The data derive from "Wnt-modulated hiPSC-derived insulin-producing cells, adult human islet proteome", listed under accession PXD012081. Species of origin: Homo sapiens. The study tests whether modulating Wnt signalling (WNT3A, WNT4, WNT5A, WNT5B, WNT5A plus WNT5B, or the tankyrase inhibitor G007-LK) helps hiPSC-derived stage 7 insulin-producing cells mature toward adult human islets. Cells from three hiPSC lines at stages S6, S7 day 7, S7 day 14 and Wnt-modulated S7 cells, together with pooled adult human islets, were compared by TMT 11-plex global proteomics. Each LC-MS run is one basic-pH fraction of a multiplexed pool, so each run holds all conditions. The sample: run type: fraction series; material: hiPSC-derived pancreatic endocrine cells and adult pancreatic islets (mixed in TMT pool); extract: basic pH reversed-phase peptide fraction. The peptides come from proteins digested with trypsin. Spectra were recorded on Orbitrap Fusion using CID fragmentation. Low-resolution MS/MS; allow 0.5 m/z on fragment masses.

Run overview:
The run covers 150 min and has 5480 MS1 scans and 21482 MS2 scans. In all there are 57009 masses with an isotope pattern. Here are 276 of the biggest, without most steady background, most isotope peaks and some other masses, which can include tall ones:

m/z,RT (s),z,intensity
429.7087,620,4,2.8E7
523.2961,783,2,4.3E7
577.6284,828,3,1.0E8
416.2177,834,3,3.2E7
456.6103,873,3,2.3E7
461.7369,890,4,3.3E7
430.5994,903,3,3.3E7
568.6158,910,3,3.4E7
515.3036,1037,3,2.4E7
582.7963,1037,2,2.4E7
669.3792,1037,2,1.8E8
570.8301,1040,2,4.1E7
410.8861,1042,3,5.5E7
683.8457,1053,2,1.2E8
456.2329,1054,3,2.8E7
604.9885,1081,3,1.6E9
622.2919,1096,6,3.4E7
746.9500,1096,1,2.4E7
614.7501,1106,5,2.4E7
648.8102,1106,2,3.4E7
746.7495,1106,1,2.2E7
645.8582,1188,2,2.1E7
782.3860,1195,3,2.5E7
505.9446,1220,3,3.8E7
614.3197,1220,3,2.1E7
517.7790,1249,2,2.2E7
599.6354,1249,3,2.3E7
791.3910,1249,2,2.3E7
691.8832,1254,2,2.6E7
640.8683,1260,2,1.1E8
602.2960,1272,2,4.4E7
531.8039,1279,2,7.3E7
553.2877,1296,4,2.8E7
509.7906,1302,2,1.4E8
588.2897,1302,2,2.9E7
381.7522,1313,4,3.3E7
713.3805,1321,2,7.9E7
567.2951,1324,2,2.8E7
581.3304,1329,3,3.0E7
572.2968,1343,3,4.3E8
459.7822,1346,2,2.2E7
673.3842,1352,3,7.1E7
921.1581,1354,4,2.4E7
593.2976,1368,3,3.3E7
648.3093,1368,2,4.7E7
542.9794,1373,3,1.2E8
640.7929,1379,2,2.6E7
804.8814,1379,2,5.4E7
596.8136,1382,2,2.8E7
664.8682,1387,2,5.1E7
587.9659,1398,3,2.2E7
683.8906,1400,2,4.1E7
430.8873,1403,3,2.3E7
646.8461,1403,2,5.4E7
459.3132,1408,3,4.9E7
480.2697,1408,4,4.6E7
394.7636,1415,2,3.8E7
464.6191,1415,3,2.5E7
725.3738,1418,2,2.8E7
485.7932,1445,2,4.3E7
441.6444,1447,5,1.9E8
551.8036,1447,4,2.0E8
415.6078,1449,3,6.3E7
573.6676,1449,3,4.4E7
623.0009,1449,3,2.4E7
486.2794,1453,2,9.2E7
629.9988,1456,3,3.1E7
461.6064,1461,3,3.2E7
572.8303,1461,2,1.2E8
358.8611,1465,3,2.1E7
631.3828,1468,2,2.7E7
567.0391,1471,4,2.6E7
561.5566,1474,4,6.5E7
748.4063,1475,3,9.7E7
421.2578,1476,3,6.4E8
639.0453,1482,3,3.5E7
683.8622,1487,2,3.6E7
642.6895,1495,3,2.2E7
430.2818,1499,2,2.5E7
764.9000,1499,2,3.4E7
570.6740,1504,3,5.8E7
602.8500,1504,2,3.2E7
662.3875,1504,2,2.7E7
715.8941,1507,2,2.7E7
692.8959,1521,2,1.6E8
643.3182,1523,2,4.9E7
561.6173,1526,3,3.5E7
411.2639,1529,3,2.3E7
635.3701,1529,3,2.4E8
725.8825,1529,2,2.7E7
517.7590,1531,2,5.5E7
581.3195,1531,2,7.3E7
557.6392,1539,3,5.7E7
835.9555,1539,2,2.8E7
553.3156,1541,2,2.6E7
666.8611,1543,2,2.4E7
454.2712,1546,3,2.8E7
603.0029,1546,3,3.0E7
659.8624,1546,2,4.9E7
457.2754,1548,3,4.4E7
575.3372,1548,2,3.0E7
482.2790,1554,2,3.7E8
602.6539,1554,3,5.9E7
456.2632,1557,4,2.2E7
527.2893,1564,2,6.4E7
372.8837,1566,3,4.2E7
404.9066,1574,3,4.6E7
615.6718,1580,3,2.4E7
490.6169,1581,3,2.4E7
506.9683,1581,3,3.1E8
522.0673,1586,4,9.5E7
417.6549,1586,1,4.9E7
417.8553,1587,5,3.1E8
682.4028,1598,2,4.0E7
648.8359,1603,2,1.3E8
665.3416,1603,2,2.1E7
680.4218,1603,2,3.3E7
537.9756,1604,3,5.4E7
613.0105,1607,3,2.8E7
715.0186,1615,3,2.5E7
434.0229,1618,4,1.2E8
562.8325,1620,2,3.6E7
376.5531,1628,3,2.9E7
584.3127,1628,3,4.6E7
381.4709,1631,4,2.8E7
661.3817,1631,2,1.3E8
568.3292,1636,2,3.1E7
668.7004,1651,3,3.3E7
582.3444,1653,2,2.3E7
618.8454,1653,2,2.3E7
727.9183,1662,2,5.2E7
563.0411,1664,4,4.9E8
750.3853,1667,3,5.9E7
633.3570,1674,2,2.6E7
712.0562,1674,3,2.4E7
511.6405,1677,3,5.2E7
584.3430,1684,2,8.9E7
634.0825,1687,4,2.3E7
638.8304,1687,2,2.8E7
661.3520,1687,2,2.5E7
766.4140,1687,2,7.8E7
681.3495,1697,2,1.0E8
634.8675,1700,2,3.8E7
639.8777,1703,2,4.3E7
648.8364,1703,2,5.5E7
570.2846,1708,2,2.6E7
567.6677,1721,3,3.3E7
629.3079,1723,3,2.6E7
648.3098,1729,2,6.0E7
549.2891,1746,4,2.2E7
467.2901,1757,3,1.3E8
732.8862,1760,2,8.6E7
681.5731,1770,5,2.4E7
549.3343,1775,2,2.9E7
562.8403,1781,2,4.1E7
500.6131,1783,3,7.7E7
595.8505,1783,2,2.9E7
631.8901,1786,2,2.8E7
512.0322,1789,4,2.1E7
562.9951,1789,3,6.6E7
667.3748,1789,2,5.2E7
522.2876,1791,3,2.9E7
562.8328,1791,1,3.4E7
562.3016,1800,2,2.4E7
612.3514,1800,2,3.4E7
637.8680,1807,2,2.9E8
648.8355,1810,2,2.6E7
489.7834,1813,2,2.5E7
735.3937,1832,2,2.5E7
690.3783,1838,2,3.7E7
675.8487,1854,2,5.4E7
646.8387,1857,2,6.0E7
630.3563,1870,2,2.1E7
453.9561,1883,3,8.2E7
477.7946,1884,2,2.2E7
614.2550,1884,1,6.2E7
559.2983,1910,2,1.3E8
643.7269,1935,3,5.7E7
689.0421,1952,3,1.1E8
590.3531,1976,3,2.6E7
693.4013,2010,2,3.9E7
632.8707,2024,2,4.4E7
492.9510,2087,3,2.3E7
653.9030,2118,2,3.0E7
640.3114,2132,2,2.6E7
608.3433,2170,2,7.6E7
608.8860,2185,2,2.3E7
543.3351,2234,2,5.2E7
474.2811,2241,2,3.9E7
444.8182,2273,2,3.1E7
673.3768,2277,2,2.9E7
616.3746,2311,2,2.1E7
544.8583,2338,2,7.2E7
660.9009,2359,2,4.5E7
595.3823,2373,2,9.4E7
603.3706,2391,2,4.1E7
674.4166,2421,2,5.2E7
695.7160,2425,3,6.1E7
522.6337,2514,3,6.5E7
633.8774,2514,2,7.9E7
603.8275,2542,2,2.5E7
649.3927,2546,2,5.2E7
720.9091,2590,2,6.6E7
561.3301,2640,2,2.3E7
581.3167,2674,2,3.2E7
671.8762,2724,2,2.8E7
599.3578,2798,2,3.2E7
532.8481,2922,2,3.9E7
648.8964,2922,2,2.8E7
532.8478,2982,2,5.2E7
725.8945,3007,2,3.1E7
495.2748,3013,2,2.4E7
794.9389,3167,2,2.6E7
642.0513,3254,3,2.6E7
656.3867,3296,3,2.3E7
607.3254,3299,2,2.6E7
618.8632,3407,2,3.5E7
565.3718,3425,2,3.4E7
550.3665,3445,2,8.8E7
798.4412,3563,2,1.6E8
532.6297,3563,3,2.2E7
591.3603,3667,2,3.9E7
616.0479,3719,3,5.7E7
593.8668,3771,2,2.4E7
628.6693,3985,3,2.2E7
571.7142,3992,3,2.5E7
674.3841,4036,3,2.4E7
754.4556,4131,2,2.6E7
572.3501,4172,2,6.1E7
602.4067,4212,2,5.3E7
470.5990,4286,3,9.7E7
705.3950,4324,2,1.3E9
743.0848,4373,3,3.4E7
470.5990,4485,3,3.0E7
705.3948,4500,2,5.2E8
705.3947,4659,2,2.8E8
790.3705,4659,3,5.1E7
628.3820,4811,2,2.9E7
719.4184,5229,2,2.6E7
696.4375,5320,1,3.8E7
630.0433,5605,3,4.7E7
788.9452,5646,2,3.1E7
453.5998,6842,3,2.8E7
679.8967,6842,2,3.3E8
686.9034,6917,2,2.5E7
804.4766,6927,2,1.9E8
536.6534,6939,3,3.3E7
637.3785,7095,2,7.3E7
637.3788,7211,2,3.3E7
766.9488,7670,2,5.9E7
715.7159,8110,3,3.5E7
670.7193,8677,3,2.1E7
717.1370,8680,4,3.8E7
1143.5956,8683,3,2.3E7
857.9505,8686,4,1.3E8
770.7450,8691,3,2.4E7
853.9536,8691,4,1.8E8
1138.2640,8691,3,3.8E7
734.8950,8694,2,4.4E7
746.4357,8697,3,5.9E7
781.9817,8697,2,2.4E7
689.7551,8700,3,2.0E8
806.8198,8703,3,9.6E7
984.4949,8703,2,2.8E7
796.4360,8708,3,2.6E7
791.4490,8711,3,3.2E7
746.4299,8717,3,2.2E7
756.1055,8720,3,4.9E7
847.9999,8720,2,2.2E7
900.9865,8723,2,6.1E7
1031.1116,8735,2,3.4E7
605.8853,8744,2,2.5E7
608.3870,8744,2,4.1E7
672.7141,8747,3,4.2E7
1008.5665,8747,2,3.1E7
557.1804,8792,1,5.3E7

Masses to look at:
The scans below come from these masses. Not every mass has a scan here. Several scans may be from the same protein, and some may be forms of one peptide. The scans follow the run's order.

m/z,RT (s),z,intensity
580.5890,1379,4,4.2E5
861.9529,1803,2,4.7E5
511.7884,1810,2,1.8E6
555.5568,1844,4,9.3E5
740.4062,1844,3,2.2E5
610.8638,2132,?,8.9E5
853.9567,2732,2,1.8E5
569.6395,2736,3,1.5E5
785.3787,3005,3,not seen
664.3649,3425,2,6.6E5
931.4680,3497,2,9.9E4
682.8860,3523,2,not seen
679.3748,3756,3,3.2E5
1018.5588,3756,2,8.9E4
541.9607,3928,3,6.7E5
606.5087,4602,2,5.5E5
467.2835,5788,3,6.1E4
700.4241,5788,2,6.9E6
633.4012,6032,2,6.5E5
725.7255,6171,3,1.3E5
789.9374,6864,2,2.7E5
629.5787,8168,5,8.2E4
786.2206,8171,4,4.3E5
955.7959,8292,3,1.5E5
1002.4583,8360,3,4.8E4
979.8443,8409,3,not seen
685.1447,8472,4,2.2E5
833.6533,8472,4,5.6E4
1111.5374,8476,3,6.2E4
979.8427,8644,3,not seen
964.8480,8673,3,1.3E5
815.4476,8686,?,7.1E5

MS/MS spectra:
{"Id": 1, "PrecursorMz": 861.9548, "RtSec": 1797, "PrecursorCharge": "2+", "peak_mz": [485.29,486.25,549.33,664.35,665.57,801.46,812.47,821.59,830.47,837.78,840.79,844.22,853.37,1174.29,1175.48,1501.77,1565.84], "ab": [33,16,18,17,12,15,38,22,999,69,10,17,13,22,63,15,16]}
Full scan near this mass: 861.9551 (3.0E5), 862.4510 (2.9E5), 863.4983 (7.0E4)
Annotation:
549.33 → b3+
664.35 → y3+
Best candidate: (+229.16)-M(+15.99)GDSGGPLVC(+57.02)QK(+229.16)
Probability correct: 0.25

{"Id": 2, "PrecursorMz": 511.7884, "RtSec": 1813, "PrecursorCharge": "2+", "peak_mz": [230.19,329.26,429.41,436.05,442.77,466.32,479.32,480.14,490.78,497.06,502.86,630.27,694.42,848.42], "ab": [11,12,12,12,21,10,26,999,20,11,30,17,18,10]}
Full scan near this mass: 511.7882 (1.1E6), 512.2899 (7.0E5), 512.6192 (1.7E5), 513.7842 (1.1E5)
Annotation:
502.86 → p-H2O++
Best candidate: (+229.16)-VLGMM(+15.99)AR
Probability correct: 0.80
Alternative assignments: (+229.16)-VLGM(+15.99)MAR 0.10

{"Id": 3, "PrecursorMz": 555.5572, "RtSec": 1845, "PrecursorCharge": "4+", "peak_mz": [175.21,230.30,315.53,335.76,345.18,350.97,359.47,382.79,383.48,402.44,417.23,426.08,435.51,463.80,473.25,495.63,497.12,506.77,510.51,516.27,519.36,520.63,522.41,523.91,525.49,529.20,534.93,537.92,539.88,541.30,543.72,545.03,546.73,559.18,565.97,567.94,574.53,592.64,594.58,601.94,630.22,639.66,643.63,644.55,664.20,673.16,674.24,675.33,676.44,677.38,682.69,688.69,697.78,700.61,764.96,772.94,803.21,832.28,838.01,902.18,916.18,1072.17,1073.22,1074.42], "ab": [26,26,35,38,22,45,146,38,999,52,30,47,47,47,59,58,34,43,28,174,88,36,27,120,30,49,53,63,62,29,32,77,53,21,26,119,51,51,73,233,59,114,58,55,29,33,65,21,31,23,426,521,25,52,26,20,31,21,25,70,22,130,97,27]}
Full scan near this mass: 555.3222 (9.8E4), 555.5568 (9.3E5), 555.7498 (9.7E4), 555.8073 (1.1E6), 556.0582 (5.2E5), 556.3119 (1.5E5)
Annotation:
417.23 → y3+
519.36 → b3+
545.03 → y4+
567.94 → y12+++
639.66 → b13+++
674.24 → y5+
682.69 → b14+++
772.94 → y11++
803.21 → y6+
916.18 → y7+
1072.17 → y9+
1073.22 → y9+ isotope
Best candidate: (+229.16)-SSDRK(+229.16)DGVLEEQIER
Probability correct: 0.99

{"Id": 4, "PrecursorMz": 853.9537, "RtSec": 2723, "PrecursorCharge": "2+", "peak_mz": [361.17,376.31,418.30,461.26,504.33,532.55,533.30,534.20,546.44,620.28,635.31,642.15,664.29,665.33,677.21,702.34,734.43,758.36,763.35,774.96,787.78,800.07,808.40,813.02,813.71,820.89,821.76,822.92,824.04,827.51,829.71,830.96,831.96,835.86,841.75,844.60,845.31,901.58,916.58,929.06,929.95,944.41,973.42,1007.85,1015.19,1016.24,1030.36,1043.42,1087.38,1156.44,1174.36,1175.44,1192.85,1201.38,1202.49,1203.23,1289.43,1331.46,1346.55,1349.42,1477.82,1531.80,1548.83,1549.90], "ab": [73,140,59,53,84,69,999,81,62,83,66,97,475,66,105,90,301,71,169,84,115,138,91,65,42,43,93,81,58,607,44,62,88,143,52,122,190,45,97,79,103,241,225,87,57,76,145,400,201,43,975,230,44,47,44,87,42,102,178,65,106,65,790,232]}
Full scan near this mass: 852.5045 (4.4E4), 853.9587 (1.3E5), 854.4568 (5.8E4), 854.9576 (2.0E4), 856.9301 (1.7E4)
Annotation:
361.17 → b1+
376.31 → y1+
418.30 → b2+
504.33 → y2+
533.30 → b3+
534.20 → b3+ isotope
620.28 → b4+
664.29 → y3+
665.33 → y3+ isotope
677.21 → b5+
734.43 → b6+
763.35 → y4+
844.60 → p-H2O++
944.41 → b8+
973.42 → y6+
1030.36 → y7+
1043.42 → b9+
1087.38 → y8+
1156.44 → y9-H2O+
1174.36 → y9+
1175.44 → y9+ isotope
1203.23 → b10+
1289.43 → y10+
1331.46 → b11+
1346.55 → y11+
Best candidate: (+229.16)-MGDSGGPLVC(+57.02)QK(+229.16)
Probability correct: 0.99

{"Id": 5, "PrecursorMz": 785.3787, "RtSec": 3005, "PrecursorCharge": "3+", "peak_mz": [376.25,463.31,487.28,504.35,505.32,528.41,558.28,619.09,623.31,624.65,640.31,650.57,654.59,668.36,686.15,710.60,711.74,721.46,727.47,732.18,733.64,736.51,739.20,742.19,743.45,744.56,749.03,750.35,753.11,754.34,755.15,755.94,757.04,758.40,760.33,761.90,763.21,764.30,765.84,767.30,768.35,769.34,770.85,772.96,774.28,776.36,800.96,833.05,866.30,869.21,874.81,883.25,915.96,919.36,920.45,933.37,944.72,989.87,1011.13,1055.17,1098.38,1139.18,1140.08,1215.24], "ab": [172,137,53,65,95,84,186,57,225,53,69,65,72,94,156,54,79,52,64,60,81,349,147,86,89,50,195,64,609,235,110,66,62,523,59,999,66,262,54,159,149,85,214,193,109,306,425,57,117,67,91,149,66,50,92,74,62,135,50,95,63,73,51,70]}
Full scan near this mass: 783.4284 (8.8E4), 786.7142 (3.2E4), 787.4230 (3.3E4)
Annotation:
376.25 → y1+
463.31 → y2+
487.28 → b3+
528.41 → b9++
558.28 → b4+
623.31 → y3+
686.15 → y9++
727.47 → b12-H2O++
736.51 → b12++
743.45 → y10++
750.35 → b6-H2O+
754.34 → y4+
755.15 → y4+ isotope
800.96 → b13++
866.30 → b14++ or y5-NH3+
883.25 → y5+
989.87 → b16++ or y15-H2O++
Best candidate: (+229.16)-GAEAPLTDAC(+57.02)QQEMC(+57.02)SK(+229.16)
Probability correct: 0.99

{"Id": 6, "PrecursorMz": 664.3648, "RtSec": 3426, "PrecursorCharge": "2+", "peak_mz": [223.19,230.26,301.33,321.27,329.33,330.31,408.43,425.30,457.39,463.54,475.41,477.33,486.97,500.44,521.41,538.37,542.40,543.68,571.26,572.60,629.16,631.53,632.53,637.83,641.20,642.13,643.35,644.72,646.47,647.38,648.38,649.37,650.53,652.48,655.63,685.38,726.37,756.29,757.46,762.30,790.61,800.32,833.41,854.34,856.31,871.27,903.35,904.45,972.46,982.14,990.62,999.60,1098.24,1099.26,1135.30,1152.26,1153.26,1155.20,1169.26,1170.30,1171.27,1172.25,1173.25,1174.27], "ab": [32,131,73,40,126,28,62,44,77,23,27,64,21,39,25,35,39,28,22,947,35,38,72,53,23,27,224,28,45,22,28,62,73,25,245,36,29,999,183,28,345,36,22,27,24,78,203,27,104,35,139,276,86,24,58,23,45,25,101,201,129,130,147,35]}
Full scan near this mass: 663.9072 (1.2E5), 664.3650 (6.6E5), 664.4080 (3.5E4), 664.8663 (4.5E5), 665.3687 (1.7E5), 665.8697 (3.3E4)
Annotation:
301.33 → a1+
321.27 → y2-NH3+
329.33 → b1+
425.30 → y3+
457.39 → b2+
500.44 → y8++
521.41 → y4-NH3+
538.37 → y4+
572.60 → b3+
643.35 → b4+
655.63 → p-H2O++
685.38 → y5+
756.29 → y6+
757.46 → y6+ isotope
790.61 → b5+
903.35 → b6+
904.45 → b6+ isotope
972.46 → b7-H2O+
990.62 → b7+
999.60 → y8+
Best candidate: (+229.16)-VQDAFISYR
Probability correct: 0.99

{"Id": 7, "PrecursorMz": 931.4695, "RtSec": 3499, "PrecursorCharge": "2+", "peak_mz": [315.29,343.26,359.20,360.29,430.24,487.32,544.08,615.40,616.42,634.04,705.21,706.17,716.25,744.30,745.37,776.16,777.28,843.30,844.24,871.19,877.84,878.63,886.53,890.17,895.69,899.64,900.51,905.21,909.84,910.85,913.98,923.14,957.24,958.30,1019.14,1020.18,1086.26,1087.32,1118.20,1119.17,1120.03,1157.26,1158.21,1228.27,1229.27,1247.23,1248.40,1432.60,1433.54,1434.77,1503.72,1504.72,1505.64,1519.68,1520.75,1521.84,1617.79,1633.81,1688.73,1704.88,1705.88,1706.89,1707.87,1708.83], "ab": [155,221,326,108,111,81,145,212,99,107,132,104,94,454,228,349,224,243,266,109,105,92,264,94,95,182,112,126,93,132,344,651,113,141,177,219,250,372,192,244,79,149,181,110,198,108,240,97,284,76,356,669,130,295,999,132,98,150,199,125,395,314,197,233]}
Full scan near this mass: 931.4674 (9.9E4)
Annotation:
315.29 → a1+
343.26 → b1+
359.20 → y3+
360.29 → y3+ isotope
430.24 → b2+
487.32 → b3+
615.40 → b4+
616.42 → b4+ isotope
634.04 → y5+
705.21 → y6+
716.25 → a5+
744.30 → b5+
745.37 → b5+ isotope
776.16 → y7+
777.28 → y7+ isotope
843.30 → b6+
905.21 → y8+
1432.60 → y13+
1503.72 → b12+
1519.68 → y14+
Best candidate: (+229.16)-ISGQEVNEAAC(+57.02)DIAR
Probability correct: 0.99

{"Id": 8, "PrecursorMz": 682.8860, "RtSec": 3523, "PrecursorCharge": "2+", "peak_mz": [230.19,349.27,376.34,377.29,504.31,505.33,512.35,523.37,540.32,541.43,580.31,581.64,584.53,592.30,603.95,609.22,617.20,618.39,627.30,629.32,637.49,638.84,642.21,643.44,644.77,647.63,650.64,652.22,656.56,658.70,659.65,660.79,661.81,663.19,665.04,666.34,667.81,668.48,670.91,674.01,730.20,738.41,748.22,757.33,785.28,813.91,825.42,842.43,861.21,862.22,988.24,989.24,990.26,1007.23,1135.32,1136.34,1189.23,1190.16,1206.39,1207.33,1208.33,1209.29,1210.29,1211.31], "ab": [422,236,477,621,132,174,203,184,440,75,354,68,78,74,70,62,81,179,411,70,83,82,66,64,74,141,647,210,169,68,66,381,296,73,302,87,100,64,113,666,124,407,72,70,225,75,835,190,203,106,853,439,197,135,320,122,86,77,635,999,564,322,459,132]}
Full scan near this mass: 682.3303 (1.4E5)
Annotation:
349.27 → a1+
376.34 → y1+
377.29 → b1+
505.33 → y2-H2O+
512.35 → a2+
523.37 → y2+
540.32 → b2+
541.43 → b2+ isotope
580.31 → y3+
609.22 → b3-H2O+
627.30 → b3+
663.19 → y4-H2O+
666.34 → b4-H2O+
674.01 → p-H2O++
738.41 → y5+
757.33 → a5+
785.28 → b5+
825.42 → y6+
842.43 → b6+
988.24 → y7+
989.24 → y7+ isotope
Best candidate: (+229.16)-FYSGTGFK(+229.16)
Probability correct: 0.99

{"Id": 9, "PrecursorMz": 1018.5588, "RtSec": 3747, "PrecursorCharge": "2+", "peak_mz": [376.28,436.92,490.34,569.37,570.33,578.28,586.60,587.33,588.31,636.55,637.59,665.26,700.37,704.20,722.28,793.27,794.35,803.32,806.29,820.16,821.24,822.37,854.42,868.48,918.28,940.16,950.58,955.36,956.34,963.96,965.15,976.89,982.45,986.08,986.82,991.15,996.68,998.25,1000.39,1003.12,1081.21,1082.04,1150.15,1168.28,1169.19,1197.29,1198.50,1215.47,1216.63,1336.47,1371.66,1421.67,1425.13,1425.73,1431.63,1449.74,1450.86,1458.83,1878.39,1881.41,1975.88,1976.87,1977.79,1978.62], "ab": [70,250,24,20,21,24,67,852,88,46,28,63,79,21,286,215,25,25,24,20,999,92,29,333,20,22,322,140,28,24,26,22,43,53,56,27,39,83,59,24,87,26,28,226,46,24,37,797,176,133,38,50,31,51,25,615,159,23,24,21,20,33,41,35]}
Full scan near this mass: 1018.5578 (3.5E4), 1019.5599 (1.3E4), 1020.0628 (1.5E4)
Annotation:
490.34 → y2+
569.37 → y3-H2O+
570.33 → y3-NH3+
578.28 → b4+
587.33 → y3+
588.31 → y3+ isotope
665.26 → b5+
700.37 → y4+
704.20 → b6-H2O+
722.28 → b6+
793.27 → a7+
803.32 → b7-H2O+
821.24 → b7+
822.37 → b7+ isotope
868.48 → y6+
918.28 → b8+
955.36 → y7+
956.34 → y7+ isotope
1081.21 → b9+
1082.04 → b9+ isotope
1168.28 → b10+
1169.19 → b10+ isotope
1198.50 → y9-NH3+
1215.47 → y9+
1216.63 → y9+ isotope
1336.47 → b12+
1371.66 → y11+
1421.67 → a13+
1431.63 → b13-H2O+
1449.74 → b13+
1450.86 → b13+ isotope
1458.83 → y12+
Best candidate: (+229.16)-SSSSSGVPYSPAIPNK(+229.16)
Probability correct: 0.99

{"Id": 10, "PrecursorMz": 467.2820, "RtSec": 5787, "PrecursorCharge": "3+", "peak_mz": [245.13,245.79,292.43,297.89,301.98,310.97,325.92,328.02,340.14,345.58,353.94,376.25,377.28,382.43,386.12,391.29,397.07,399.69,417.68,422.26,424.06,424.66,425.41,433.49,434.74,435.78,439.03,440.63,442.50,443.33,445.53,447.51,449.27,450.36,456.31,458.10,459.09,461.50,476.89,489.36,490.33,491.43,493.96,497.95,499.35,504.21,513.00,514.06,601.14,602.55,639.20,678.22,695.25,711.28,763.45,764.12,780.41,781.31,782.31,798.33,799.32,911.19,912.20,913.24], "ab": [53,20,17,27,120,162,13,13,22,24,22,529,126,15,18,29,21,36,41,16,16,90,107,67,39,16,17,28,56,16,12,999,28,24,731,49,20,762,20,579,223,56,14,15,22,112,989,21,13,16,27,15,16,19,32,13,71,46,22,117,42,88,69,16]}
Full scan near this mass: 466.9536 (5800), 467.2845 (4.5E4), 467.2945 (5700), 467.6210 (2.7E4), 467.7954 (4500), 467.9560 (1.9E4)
Annotation:
245.13 → y2++
301.98 → y3++
376.25 → y1+
399.69 → b5++
447.51 → b6-H2O++
456.31 → b6++
461.50 → p-H2O+++
489.36 → y2+
490.33 → y2+ isotope
513.00 → b7++
780.41 → b5-H2O+
781.31 → b5-H2O+ isotope
798.33 → b5+
799.32 → b5+ isotope
Best candidate: (+229.16)-FNYGSIIK(+229.16)
Probability correct: 0.99

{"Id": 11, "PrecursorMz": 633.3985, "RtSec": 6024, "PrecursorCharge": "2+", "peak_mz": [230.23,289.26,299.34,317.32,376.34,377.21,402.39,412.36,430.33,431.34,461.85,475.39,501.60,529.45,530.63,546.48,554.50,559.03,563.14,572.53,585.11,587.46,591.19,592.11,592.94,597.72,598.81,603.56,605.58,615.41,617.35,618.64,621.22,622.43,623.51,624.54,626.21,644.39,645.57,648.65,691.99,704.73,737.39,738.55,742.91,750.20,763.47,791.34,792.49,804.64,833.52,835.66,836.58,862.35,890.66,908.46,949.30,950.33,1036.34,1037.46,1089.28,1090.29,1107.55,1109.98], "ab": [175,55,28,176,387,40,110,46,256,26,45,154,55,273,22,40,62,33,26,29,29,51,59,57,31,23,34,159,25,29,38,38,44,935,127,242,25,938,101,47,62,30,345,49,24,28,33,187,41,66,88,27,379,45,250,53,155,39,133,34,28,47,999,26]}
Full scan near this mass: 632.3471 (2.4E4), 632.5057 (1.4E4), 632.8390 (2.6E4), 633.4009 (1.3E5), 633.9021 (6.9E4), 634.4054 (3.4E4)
Annotation:
289.26 → a1+
317.32 → b1+
376.34 → y1+
377.21 → y1+ isotope
402.39 → a2+
412.36 → b2-H2O+
430.33 → b2+
431.34 → b2+ isotope
475.39 → y2+
529.45 → b3+
530.63 → b3+ isotope
622.43 → y3+
623.51 → y3+ isotope
624.54 → p-H2O++
644.39 → b4+
645.57 → b4+ isotope
737.39 → y4+
738.55 → y4+ isotope
763.47 → a5+
836.58 → y5+
890.66 → b6+
Best candidate: (+229.16)-SIVDFVK(+229.16)
Probability correct: 0.99

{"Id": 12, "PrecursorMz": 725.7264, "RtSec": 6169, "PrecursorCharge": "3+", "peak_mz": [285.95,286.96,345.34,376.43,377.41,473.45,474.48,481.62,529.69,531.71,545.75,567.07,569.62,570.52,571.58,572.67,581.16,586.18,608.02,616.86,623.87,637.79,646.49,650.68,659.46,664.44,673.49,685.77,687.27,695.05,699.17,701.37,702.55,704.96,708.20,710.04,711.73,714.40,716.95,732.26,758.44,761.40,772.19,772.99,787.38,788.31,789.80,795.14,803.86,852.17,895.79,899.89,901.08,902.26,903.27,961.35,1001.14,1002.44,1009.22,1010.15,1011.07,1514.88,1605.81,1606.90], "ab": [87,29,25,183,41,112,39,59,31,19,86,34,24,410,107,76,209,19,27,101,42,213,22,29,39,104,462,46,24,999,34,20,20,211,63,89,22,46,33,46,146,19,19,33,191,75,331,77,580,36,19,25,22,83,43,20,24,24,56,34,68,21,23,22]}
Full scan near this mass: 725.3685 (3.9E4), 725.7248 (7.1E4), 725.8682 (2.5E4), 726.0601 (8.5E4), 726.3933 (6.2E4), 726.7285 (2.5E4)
Annotation:
285.95 → y3++
376.43 → y1+
377.41 → y1+ isotope
473.45 → y2+
474.48 → y2+ isotope
481.62 → b6++
545.75 → b7++
570.52 → y3+
571.58 → y3+ isotope
581.16 → b8++
608.02 → y9++
637.79 → b9++
695.05 → b10++
787.38 → y5+
788.31 → y5+ isotope
803.86 → b12++
852.17 → b13++
1605.81 → b12+
1606.90 → b12+ isotope
Best candidate: (+229.16)-ARDLFEQALDGC(+57.02)PPK(+229.16)
Probability correct: 0.99

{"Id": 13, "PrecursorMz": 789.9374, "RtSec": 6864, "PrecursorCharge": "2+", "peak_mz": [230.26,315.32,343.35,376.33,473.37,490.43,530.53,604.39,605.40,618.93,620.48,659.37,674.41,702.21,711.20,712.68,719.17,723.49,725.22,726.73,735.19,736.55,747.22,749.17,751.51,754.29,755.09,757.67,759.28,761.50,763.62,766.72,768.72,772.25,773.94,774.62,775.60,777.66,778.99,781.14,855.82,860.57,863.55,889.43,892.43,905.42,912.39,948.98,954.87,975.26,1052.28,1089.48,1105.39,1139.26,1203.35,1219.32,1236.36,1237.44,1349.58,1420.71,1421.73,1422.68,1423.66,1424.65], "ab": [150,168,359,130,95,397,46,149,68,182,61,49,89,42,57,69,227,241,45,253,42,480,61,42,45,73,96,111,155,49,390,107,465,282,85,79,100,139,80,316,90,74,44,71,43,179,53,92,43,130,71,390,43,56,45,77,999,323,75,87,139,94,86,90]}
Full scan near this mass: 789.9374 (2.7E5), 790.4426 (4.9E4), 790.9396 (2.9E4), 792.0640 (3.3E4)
Annotation:
315.32 → a1+
343.35 → b1+
376.33 → y1+
473.37 → y2-NH3+
490.43 → y2+
604.39 → y3+
605.40 → y3+ isotope
618.93 → y8++
674.41 → b4+
702.21 → y4-NH3+
719.17 → y4+
781.14 → p-H2O++
860.57 → b5+
905.42 → y5+
975.26 → b6+
1089.48 → b7+
1236.36 → y8+
1237.44 → y8+ isotope
Best candidate: (+229.16)-LPSFWN(+0.98)NNK(+229.16)
Probability correct: 0.55
Alternative assignments: (+229.16)-LPSFWNN(+0.98)NK(+229.16) 0.45

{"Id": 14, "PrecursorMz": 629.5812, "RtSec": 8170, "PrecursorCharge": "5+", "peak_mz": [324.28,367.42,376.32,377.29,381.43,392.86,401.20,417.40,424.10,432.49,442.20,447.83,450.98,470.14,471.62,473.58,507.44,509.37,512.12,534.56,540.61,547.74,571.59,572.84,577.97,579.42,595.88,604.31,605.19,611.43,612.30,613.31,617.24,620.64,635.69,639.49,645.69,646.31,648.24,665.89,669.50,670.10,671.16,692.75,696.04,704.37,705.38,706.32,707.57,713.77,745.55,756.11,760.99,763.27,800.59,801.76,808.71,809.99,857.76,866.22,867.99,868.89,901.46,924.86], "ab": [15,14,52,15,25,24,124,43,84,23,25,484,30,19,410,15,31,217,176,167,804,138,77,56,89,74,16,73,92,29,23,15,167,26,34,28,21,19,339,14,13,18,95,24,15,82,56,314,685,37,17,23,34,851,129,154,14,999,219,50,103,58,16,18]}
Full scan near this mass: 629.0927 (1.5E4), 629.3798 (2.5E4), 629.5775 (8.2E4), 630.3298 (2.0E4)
Annotation:
376.32 → y1+
377.29 → y1+ isotope
507.44 → b5++
512.12 → y4++
577.97 → y11+++
648.24 → y7++
671.16 → b8++
706.32 → b9++
760.99 → y9++
763.27 → b10++
800.59 → y10-H2O++
866.22 → y11++
867.99 → b12++
Best candidate: (+229.16)-TPDK(+229.16)LQQAALPLLSNAEC(+57.02)K(+229.16)K(+229.16) as its M+2 isotope
Probability correct: 0.85

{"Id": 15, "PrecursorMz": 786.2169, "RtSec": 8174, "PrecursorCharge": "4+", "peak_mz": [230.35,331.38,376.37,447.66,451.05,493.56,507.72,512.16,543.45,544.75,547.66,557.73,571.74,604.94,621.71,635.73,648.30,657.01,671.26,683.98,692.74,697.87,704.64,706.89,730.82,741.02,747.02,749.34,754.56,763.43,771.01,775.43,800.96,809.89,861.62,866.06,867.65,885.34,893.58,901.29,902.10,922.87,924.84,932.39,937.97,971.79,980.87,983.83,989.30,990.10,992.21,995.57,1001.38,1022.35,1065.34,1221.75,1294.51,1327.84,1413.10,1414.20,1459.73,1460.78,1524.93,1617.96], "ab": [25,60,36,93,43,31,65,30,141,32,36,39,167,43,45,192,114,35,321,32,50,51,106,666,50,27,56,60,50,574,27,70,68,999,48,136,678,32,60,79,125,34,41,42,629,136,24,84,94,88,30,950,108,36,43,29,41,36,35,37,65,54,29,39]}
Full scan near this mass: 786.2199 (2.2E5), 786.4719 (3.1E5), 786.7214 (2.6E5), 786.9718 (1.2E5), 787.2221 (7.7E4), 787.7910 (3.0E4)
Annotation:
331.38 → b1+
376.37 → y1+
447.66 → y3++
543.45 → b3+
571.74 → b6++ or y11-H2O+++
635.73 → b7++
648.30 → y7++
671.26 → b8++
704.64 → y8++ or y15-H2O+++
706.89 → b9++
763.43 → b10++
809.89 → y10++
866.06 → y11++
867.65 → y17+++ or b12++
893.58 → y3+
924.84 → b13++
937.97 → y19+++
992.21 → y14-H2O++
995.57 → b5-H2O+
1001.38 → y14++
1065.34 → y15++
1524.93 → b10+
1617.96 → y10+
Best candidate: (+229.16)-TPDK(+229.16)LQQAALPLLSNAEC(+57.02)K(+229.16)K(+229.16)
Probability correct: 0.99

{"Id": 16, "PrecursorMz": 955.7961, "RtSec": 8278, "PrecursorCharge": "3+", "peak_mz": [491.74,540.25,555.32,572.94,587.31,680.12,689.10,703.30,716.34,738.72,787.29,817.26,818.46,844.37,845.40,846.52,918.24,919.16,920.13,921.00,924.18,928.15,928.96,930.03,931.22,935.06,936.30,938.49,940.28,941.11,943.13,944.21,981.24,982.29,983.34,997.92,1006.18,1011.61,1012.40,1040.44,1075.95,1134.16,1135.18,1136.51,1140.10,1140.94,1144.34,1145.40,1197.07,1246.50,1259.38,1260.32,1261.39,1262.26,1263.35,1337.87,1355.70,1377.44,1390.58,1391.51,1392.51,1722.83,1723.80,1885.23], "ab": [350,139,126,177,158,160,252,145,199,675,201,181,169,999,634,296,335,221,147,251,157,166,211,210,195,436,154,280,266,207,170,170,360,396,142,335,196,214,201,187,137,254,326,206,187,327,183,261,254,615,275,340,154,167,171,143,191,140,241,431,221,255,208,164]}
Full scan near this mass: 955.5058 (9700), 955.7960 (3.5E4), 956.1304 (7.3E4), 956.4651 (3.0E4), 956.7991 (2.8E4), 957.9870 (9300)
Annotation:
540.25 → b2+
572.94 → y10++
587.31 → y5+
703.30 → b3+
716.34 → y6+
787.29 → y7+
817.26 → b4+
844.37 → y8+
845.40 → y8+ isotope
918.24 → b5+
919.16 → b5+ isotope
943.13 → b13++
981.24 → y9+
1011.61 → b14++
1134.16 → b7+
1140.10 → b17++
1144.34 → y10+
1246.50 → b19++
1259.38 → y11+
1262.26 → b8+
1390.58 → y12+
Best candidate: (+229.16)-FYYNTSEQNVMDYHGAEIVSLR
Probability correct: 0.99

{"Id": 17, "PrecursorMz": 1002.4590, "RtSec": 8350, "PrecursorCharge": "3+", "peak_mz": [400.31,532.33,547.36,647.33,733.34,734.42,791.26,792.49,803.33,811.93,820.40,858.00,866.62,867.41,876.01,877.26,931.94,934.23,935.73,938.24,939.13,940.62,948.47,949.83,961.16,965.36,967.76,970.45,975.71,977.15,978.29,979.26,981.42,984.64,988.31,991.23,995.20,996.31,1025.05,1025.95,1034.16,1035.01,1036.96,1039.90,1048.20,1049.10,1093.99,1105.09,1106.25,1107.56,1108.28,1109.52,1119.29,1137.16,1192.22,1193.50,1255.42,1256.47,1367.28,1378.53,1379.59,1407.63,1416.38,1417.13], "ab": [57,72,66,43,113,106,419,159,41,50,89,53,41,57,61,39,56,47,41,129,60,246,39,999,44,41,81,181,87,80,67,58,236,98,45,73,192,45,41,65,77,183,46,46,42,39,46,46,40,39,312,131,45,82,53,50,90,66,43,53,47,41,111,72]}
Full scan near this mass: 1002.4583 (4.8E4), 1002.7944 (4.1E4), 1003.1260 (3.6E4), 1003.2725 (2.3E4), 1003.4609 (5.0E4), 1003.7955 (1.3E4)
Annotation:
400.31 → b2+
532.33 → y4+
547.36 → b3+
647.33 → y5+
733.34 → b5+
791.26 → y7+
811.93 → b16++
820.40 → b6+
876.01 → b17++
934.23 → b8+
938.24 → y8+
939.13 → y8+ isotope
940.62 → b18-H2O++
949.83 → b18++
970.45 → y18-H2O++
995.20 → y9+
996.31 → y9+ isotope
1108.28 → y10+
1137.16 → y23++
1255.42 → y11+
1256.47 → y11+ isotope
1378.53 → b14+
1379.59 → b14+ isotope
1416.38 → b27++
Best candidate: (+229.16)-AVFGESGGGGGSGEDEQFLGFGSDEEVR
Probability correct: 0.99

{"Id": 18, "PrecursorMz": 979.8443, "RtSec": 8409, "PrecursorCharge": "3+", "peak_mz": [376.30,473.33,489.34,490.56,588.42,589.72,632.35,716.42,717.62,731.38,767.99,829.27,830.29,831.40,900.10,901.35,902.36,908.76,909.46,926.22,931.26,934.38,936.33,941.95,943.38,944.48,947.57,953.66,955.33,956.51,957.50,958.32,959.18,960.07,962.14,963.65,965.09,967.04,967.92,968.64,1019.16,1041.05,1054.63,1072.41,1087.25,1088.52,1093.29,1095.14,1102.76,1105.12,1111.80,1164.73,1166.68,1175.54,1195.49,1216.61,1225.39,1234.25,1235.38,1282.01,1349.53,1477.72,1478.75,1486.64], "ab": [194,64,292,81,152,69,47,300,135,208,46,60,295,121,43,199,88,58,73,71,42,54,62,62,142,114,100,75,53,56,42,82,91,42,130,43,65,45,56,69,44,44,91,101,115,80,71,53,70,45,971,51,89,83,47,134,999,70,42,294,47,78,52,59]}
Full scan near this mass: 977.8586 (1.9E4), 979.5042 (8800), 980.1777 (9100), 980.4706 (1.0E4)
Annotation:
376.30 → y1+
489.34 → y2+
588.42 → y3+
632.35 → b4+
716.42 → y4+
731.38 → b5+ or y11++
767.99 → b13++
829.27 → y5+
830.29 → b6+
831.40 → b6+ isotope
901.35 → b7+
902.36 → b7+ isotope
943.38 → y6+
958.32 → b8+
1019.16 → y16++
1072.41 → y7+
1087.25 → b9+
1111.80 → b19++
1166.68 → b20-H2O++
1175.54 → b20++
1225.39 → b21++
1282.01 → b22++
1349.53 → b11+
1477.72 → b12+
1478.75 → b12+ isotope
Best candidate: (+229.16)-TSDVVVAGEFDQGSDEENIQVLK(+229.16)
Probability correct: 0.99

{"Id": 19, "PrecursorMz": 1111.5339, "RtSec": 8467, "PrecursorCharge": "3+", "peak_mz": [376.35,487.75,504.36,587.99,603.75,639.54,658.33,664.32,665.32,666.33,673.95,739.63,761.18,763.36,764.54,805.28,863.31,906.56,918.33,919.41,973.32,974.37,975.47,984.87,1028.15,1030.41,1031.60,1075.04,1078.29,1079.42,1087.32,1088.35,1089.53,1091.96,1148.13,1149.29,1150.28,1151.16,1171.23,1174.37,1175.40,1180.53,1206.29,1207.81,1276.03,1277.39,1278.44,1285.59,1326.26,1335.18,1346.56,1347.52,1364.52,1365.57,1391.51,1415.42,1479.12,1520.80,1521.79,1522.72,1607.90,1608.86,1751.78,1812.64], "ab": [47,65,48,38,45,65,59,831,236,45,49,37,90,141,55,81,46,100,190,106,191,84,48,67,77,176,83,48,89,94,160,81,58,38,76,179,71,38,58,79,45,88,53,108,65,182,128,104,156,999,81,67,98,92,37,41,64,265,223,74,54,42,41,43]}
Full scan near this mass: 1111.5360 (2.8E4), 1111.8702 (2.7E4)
Annotation:
504.36 → y2+
658.33 → b4+
664.32 → y3+
665.32 → y3+ isotope
763.36 → y4+
764.54 → y4+ isotope
805.28 → b5+
906.56 → y15++
918.33 → b6+
919.41 → b6+ isotope
973.32 → y6+
974.37 → y6+ isotope
1028.15 → y18++
1030.41 → y7+
1031.60 → y7+ isotope
1078.29 → b7+
1079.42 → b19++
1087.32 → y8+
1088.35 → y8+ isotope
1091.96 → y20++
1149.29 → b8+
1150.28 → b8+ isotope
1174.37 → y9+
1175.40 → y9+ isotope
1206.29 → b9+
1207.81 → y22++
1276.03 → b24-H2O++
1277.39 → b10+
1278.44 → b10+ isotope
1346.56 → y11+
1347.52 → y11+ isotope
1364.52 → b11+
1365.57 → b11+ isotope
1520.80 → b13+
1521.79 → b13+ isotope
Best candidate: (+229.16)-ITDVM(+15.99)IC(+57.02)AGASGVSSC(+57.02)MGDSGGPLVC(+57.02)QK(+229.16) as its M+1 isotope
Probability correct: 0.99

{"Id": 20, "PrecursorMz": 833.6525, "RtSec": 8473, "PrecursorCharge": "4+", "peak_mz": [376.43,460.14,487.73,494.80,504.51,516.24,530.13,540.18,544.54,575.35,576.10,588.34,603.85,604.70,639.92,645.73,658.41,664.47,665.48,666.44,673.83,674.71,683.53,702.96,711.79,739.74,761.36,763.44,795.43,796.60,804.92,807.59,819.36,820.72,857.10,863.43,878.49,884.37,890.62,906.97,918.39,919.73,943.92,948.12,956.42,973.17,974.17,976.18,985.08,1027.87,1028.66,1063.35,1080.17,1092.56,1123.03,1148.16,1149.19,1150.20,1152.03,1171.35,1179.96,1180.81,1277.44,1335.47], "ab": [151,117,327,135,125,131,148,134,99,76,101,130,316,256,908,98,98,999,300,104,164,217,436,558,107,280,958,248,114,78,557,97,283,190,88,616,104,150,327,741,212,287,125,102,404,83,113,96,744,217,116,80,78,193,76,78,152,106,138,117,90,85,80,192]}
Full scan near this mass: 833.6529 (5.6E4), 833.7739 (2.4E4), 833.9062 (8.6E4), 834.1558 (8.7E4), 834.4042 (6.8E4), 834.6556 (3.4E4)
Compared with scan 4, this peptide measures about 1624.69 Da heavier. Shared peaks include scan 4's y1+, y2+, y3+ and y4+.
Annotation:
376.43 → y1+
504.51 → y2+
544.54 → y8++
575.35 → b8++
603.85 → b9++
658.41 → b4+
664.47 → y3+
665.48 → y3+ isotope
763.44 → y4+
795.43 → b14-H2O++
819.36 → y13++
918.39 → b6+
956.42 → y16++
1027.87 → y18++
1063.35 → y19++
1123.03 → b20++
1179.96 → b22++
Best candidate: (+229.16)-ITDVM(+15.99)IC(+57.02)AGASGVSSC(+57.02)MGDSGGPLVC(+57.02)QK(+229.16)
Probability correct: 0.98

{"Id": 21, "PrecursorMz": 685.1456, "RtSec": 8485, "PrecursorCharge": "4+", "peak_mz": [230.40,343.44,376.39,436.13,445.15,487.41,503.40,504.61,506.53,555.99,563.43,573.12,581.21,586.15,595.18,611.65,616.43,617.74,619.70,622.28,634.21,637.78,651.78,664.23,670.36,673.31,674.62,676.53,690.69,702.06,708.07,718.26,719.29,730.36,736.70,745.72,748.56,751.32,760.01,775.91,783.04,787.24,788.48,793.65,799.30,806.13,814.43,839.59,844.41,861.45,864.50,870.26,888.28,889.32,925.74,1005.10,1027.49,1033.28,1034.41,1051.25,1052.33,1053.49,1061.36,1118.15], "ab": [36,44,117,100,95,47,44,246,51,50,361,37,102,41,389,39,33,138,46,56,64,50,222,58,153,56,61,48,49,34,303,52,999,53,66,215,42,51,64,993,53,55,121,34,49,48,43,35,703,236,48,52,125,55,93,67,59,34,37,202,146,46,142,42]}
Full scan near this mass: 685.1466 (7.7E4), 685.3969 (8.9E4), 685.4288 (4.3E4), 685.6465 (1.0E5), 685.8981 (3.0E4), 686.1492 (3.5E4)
Annotation:
343.44 → b1+
376.39 → y1+
445.15 → b6++
487.41 → y2-NH3+
503.40 → b2+
504.61 → y2+
563.43 → y13+++
616.43 → b3+
617.74 → y14+++ or y3+
651.78 → b9++
670.36 → b16+++
690.69 → y10++
708.07 → b17+++
719.29 → y11++
736.70 → b11++
745.72 → b18+++
775.91 → y12++
788.48 → b19+++
844.41 → y13++
925.74 → y14++
1033.28 → y16++
1061.36 → b17++
Best candidate: (+229.16)-IC(+57.02)LGNTYHLGLRPGPELIQK(+229.16)
Probability correct: 0.99

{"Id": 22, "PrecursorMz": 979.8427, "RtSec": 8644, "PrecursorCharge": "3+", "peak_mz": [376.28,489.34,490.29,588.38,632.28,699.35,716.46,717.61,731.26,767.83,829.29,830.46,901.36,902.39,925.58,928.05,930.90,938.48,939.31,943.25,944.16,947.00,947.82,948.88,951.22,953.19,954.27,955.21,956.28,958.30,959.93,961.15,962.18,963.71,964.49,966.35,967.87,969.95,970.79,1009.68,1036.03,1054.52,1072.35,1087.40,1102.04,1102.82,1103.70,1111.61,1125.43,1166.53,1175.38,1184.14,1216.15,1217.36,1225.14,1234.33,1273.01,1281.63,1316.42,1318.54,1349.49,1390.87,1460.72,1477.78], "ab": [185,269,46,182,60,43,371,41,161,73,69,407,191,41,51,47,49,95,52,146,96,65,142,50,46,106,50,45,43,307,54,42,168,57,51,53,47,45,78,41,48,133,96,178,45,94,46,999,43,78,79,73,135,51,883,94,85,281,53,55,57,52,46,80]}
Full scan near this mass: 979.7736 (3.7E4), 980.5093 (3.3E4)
Same precursor as scan 18, but 4 min later. Shared peaks include scan 18's b22++, y1+, y2+, y3+, y4+, y5+, y6+ and y7+.
Annotation:
376.28 → y1+
489.34 → y2+
490.29 → y2+ isotope
588.38 → y3+
632.28 → b4+
699.35 → y4-NH3+
716.46 → y4+
717.61 → y4+ isotope
731.26 → b5+
767.83 → b13++
829.29 → y5+
830.46 → b6+
901.36 → b7+
902.39 → b7+ isotope
943.25 → y6+
944.16 → y6+ isotope
958.30 → b8+
1054.52 → y17++ or y7-H2O+
1072.35 → y7+
1087.40 → b9+
1102.82 → b19-H2O++ or b19-NH3++
1111.61 → b19++
1166.53 → b20-H2O++
1175.38 → b20++
1216.15 → b21-H2O++
1225.14 → b21++
1234.33 → b10+
1273.01 → b22-H2O++ or b22-NH3++
1281.63 → b22++
1349.49 → b11+
1460.72 → y11+
1477.78 → b12+
Best candidate: (+229.16)-TSDVVVAGEFDQGSDEENIQVLK(+229.16)
Probability correct: 0.99

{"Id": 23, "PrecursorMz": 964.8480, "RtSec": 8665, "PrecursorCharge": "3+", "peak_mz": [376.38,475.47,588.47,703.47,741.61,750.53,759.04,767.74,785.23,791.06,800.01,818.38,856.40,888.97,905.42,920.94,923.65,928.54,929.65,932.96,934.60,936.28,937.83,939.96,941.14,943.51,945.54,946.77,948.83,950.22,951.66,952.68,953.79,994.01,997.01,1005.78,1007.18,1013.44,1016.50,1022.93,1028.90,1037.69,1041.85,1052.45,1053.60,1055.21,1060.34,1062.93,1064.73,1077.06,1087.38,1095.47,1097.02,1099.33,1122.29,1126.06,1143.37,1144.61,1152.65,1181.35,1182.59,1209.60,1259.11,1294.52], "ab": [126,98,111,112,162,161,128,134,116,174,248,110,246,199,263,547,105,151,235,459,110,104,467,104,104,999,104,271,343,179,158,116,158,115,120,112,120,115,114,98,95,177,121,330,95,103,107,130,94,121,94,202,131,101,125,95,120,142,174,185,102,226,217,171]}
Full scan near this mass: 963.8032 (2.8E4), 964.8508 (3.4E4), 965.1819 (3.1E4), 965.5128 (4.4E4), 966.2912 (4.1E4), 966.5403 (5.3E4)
Annotation:
588.47 → y3+
703.47 → y4+
750.53 → b9++
800.01 → b10++
818.38 → y5+
856.40 → b11++
905.42 → y6+
920.94 → b12++
1016.50 → b5-H2O+
1052.45 → y7+
1053.60 → y7+ isotope
1095.47 → b15++
1181.35 → y8+
1209.60 → b17++
1259.11 → b18++
1294.52 → y9+ or b7-NH3+
Best candidate: (+229.16)-K(+229.16)M(+15.99)DQGNYTSVLEFSDDIVK(+229.16)
Probability correct: 0.99

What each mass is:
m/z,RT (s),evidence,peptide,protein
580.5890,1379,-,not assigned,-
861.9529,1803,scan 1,(+229.16)-M(+15.99)GDSGGPLVC(+57.02)QK(+229.16) (only a guess),"CTRB2 (or a close relative), if the peptide is right"
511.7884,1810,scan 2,(+229.16)-VLGMM(+15.99)AR (site uncertain),CNOT1
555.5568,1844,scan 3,(+229.16)-SSDRK(+229.16)DGVLEEQIER,NCBP1
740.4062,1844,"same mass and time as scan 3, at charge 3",(+229.16)-SSDRK(+229.16)DGVLEEQIER,NCBP1
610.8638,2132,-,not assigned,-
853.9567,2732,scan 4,(+229.16)-MGDSGGPLVC(+57.02)QK(+229.16),CTRB2 (or a close relative)
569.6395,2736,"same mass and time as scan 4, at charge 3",(+229.16)-MGDSGGPLVC(+57.02)QK(+229.16),CTRB2 (or a close relative)
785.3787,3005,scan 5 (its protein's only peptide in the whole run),(+229.16)-GAEAPLTDAC(+57.02)QQEMC(+57.02)SK(+229.16),ARHGAP33 (rests on one peptide)
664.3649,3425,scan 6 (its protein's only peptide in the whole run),(+229.16)-VQDAFISYR,KDM6A (or a close relative) (rests on one peptide)
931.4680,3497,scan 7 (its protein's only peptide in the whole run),(+229.16)-ISGQEVNEAAC(+57.02)DIAR,BHMT (rests on one peptide)
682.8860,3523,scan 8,(+229.16)-FYSGTGFK(+229.16),ATP6V0A1
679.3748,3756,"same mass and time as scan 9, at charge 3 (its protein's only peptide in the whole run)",(+229.16)-SSSSSGVPYSPAIPNK(+229.16),EXOC7 (rests on one peptide)
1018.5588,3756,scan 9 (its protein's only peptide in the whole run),(+229.16)-SSSSSGVPYSPAIPNK(+229.16),EXOC7 (rests on one peptide)
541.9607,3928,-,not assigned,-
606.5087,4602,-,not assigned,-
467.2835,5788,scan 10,(+229.16)-FNYGSIIK(+229.16),CPA1
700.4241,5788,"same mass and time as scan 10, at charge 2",(+229.16)-FNYGSIIK(+229.16),CPA1
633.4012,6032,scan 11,(+229.16)-SIVDFVK(+229.16),CPA1
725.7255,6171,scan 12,(+229.16)-ARDLFEQALDGC(+57.02)PPK(+229.16),XAB2
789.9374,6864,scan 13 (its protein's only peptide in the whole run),(+229.16)-LPSFWN(+0.98)NNK(+229.16) (site uncertain),CPM (rests on one peptide)
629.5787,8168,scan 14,(+229.16)-TPDK(+229.16)LQQAALPLLSNAEC(+57.02)K(+229.16)K(+229.16) as its M+2 isotope,CTRB2 (or a close relative)
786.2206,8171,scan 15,(+229.16)-TPDK(+229.16)LQQAALPLLSNAEC(+57.02)K(+229.16)K(+229.16),CTRB2 (or a close relative)
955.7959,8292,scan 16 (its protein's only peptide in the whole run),(+229.16)-FYYNTSEQNVMDYHGAEIVSLR,C3orf38 (rests on one peptide)
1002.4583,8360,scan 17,(+229.16)-AVFGESGGGGGSGEDEQFLGFGSDEEVR,KMT2A
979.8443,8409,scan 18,(+229.16)-TSDVVVAGEFDQGSDEENIQVLK(+229.16),CTRB2 (or a close relative)
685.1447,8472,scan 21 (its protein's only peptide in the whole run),(+229.16)-IC(+57.02)LGNTYHLGLRPGPELIQK(+229.16),QTRT1 (rests on one peptide)
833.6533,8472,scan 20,(+229.16)-ITDVM(+15.99)IC(+57.02)AGASGVSSC(+57.02)MGDSGGPLVC(+57.02)QK(+229.16),CTRB2 (or a close relative)
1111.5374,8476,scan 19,(+229.16)-ITDVM(+15.99)IC(+57.02)AGASGVSSC(+57.02)MGDSGGPLVC(+57.02)QK(+229.16) as its M+1 isotope,CTRB2 (or a close relative)
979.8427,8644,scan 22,(+229.16)-TSDVVVAGEFDQGSDEENIQVLK(+229.16),CTRB2 (or a close relative)
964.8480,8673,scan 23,(+229.16)-K(+229.16)M(+15.99)DQGNYTSVLEFSDDIVK(+229.16),KMT2A
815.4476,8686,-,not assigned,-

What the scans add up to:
- Scans 4, 14, 15, 18, 19, 20 and 22: 4 peptides of Chymotrypsinogen B2 (CTRB2, Q6GPI1). These scans cover residues 80-102, 169-188 and 194-221 of its 263 residues. Each could also come from a close relative. Scan 1 may belong here too.
- Scans 10 and 11: 2 peptides of Carboxypeptidase A1 (CPA1, P15085). These scans cover residues 288-294 and 348-355 of its 419 residues.
- Scans 17 and 23: 2 peptides of Histone-lysine N-methyltransferase 2A (KMT2A, Q03164). These scans cover residues 131-158 and 1714-1732 of its 3969 residues.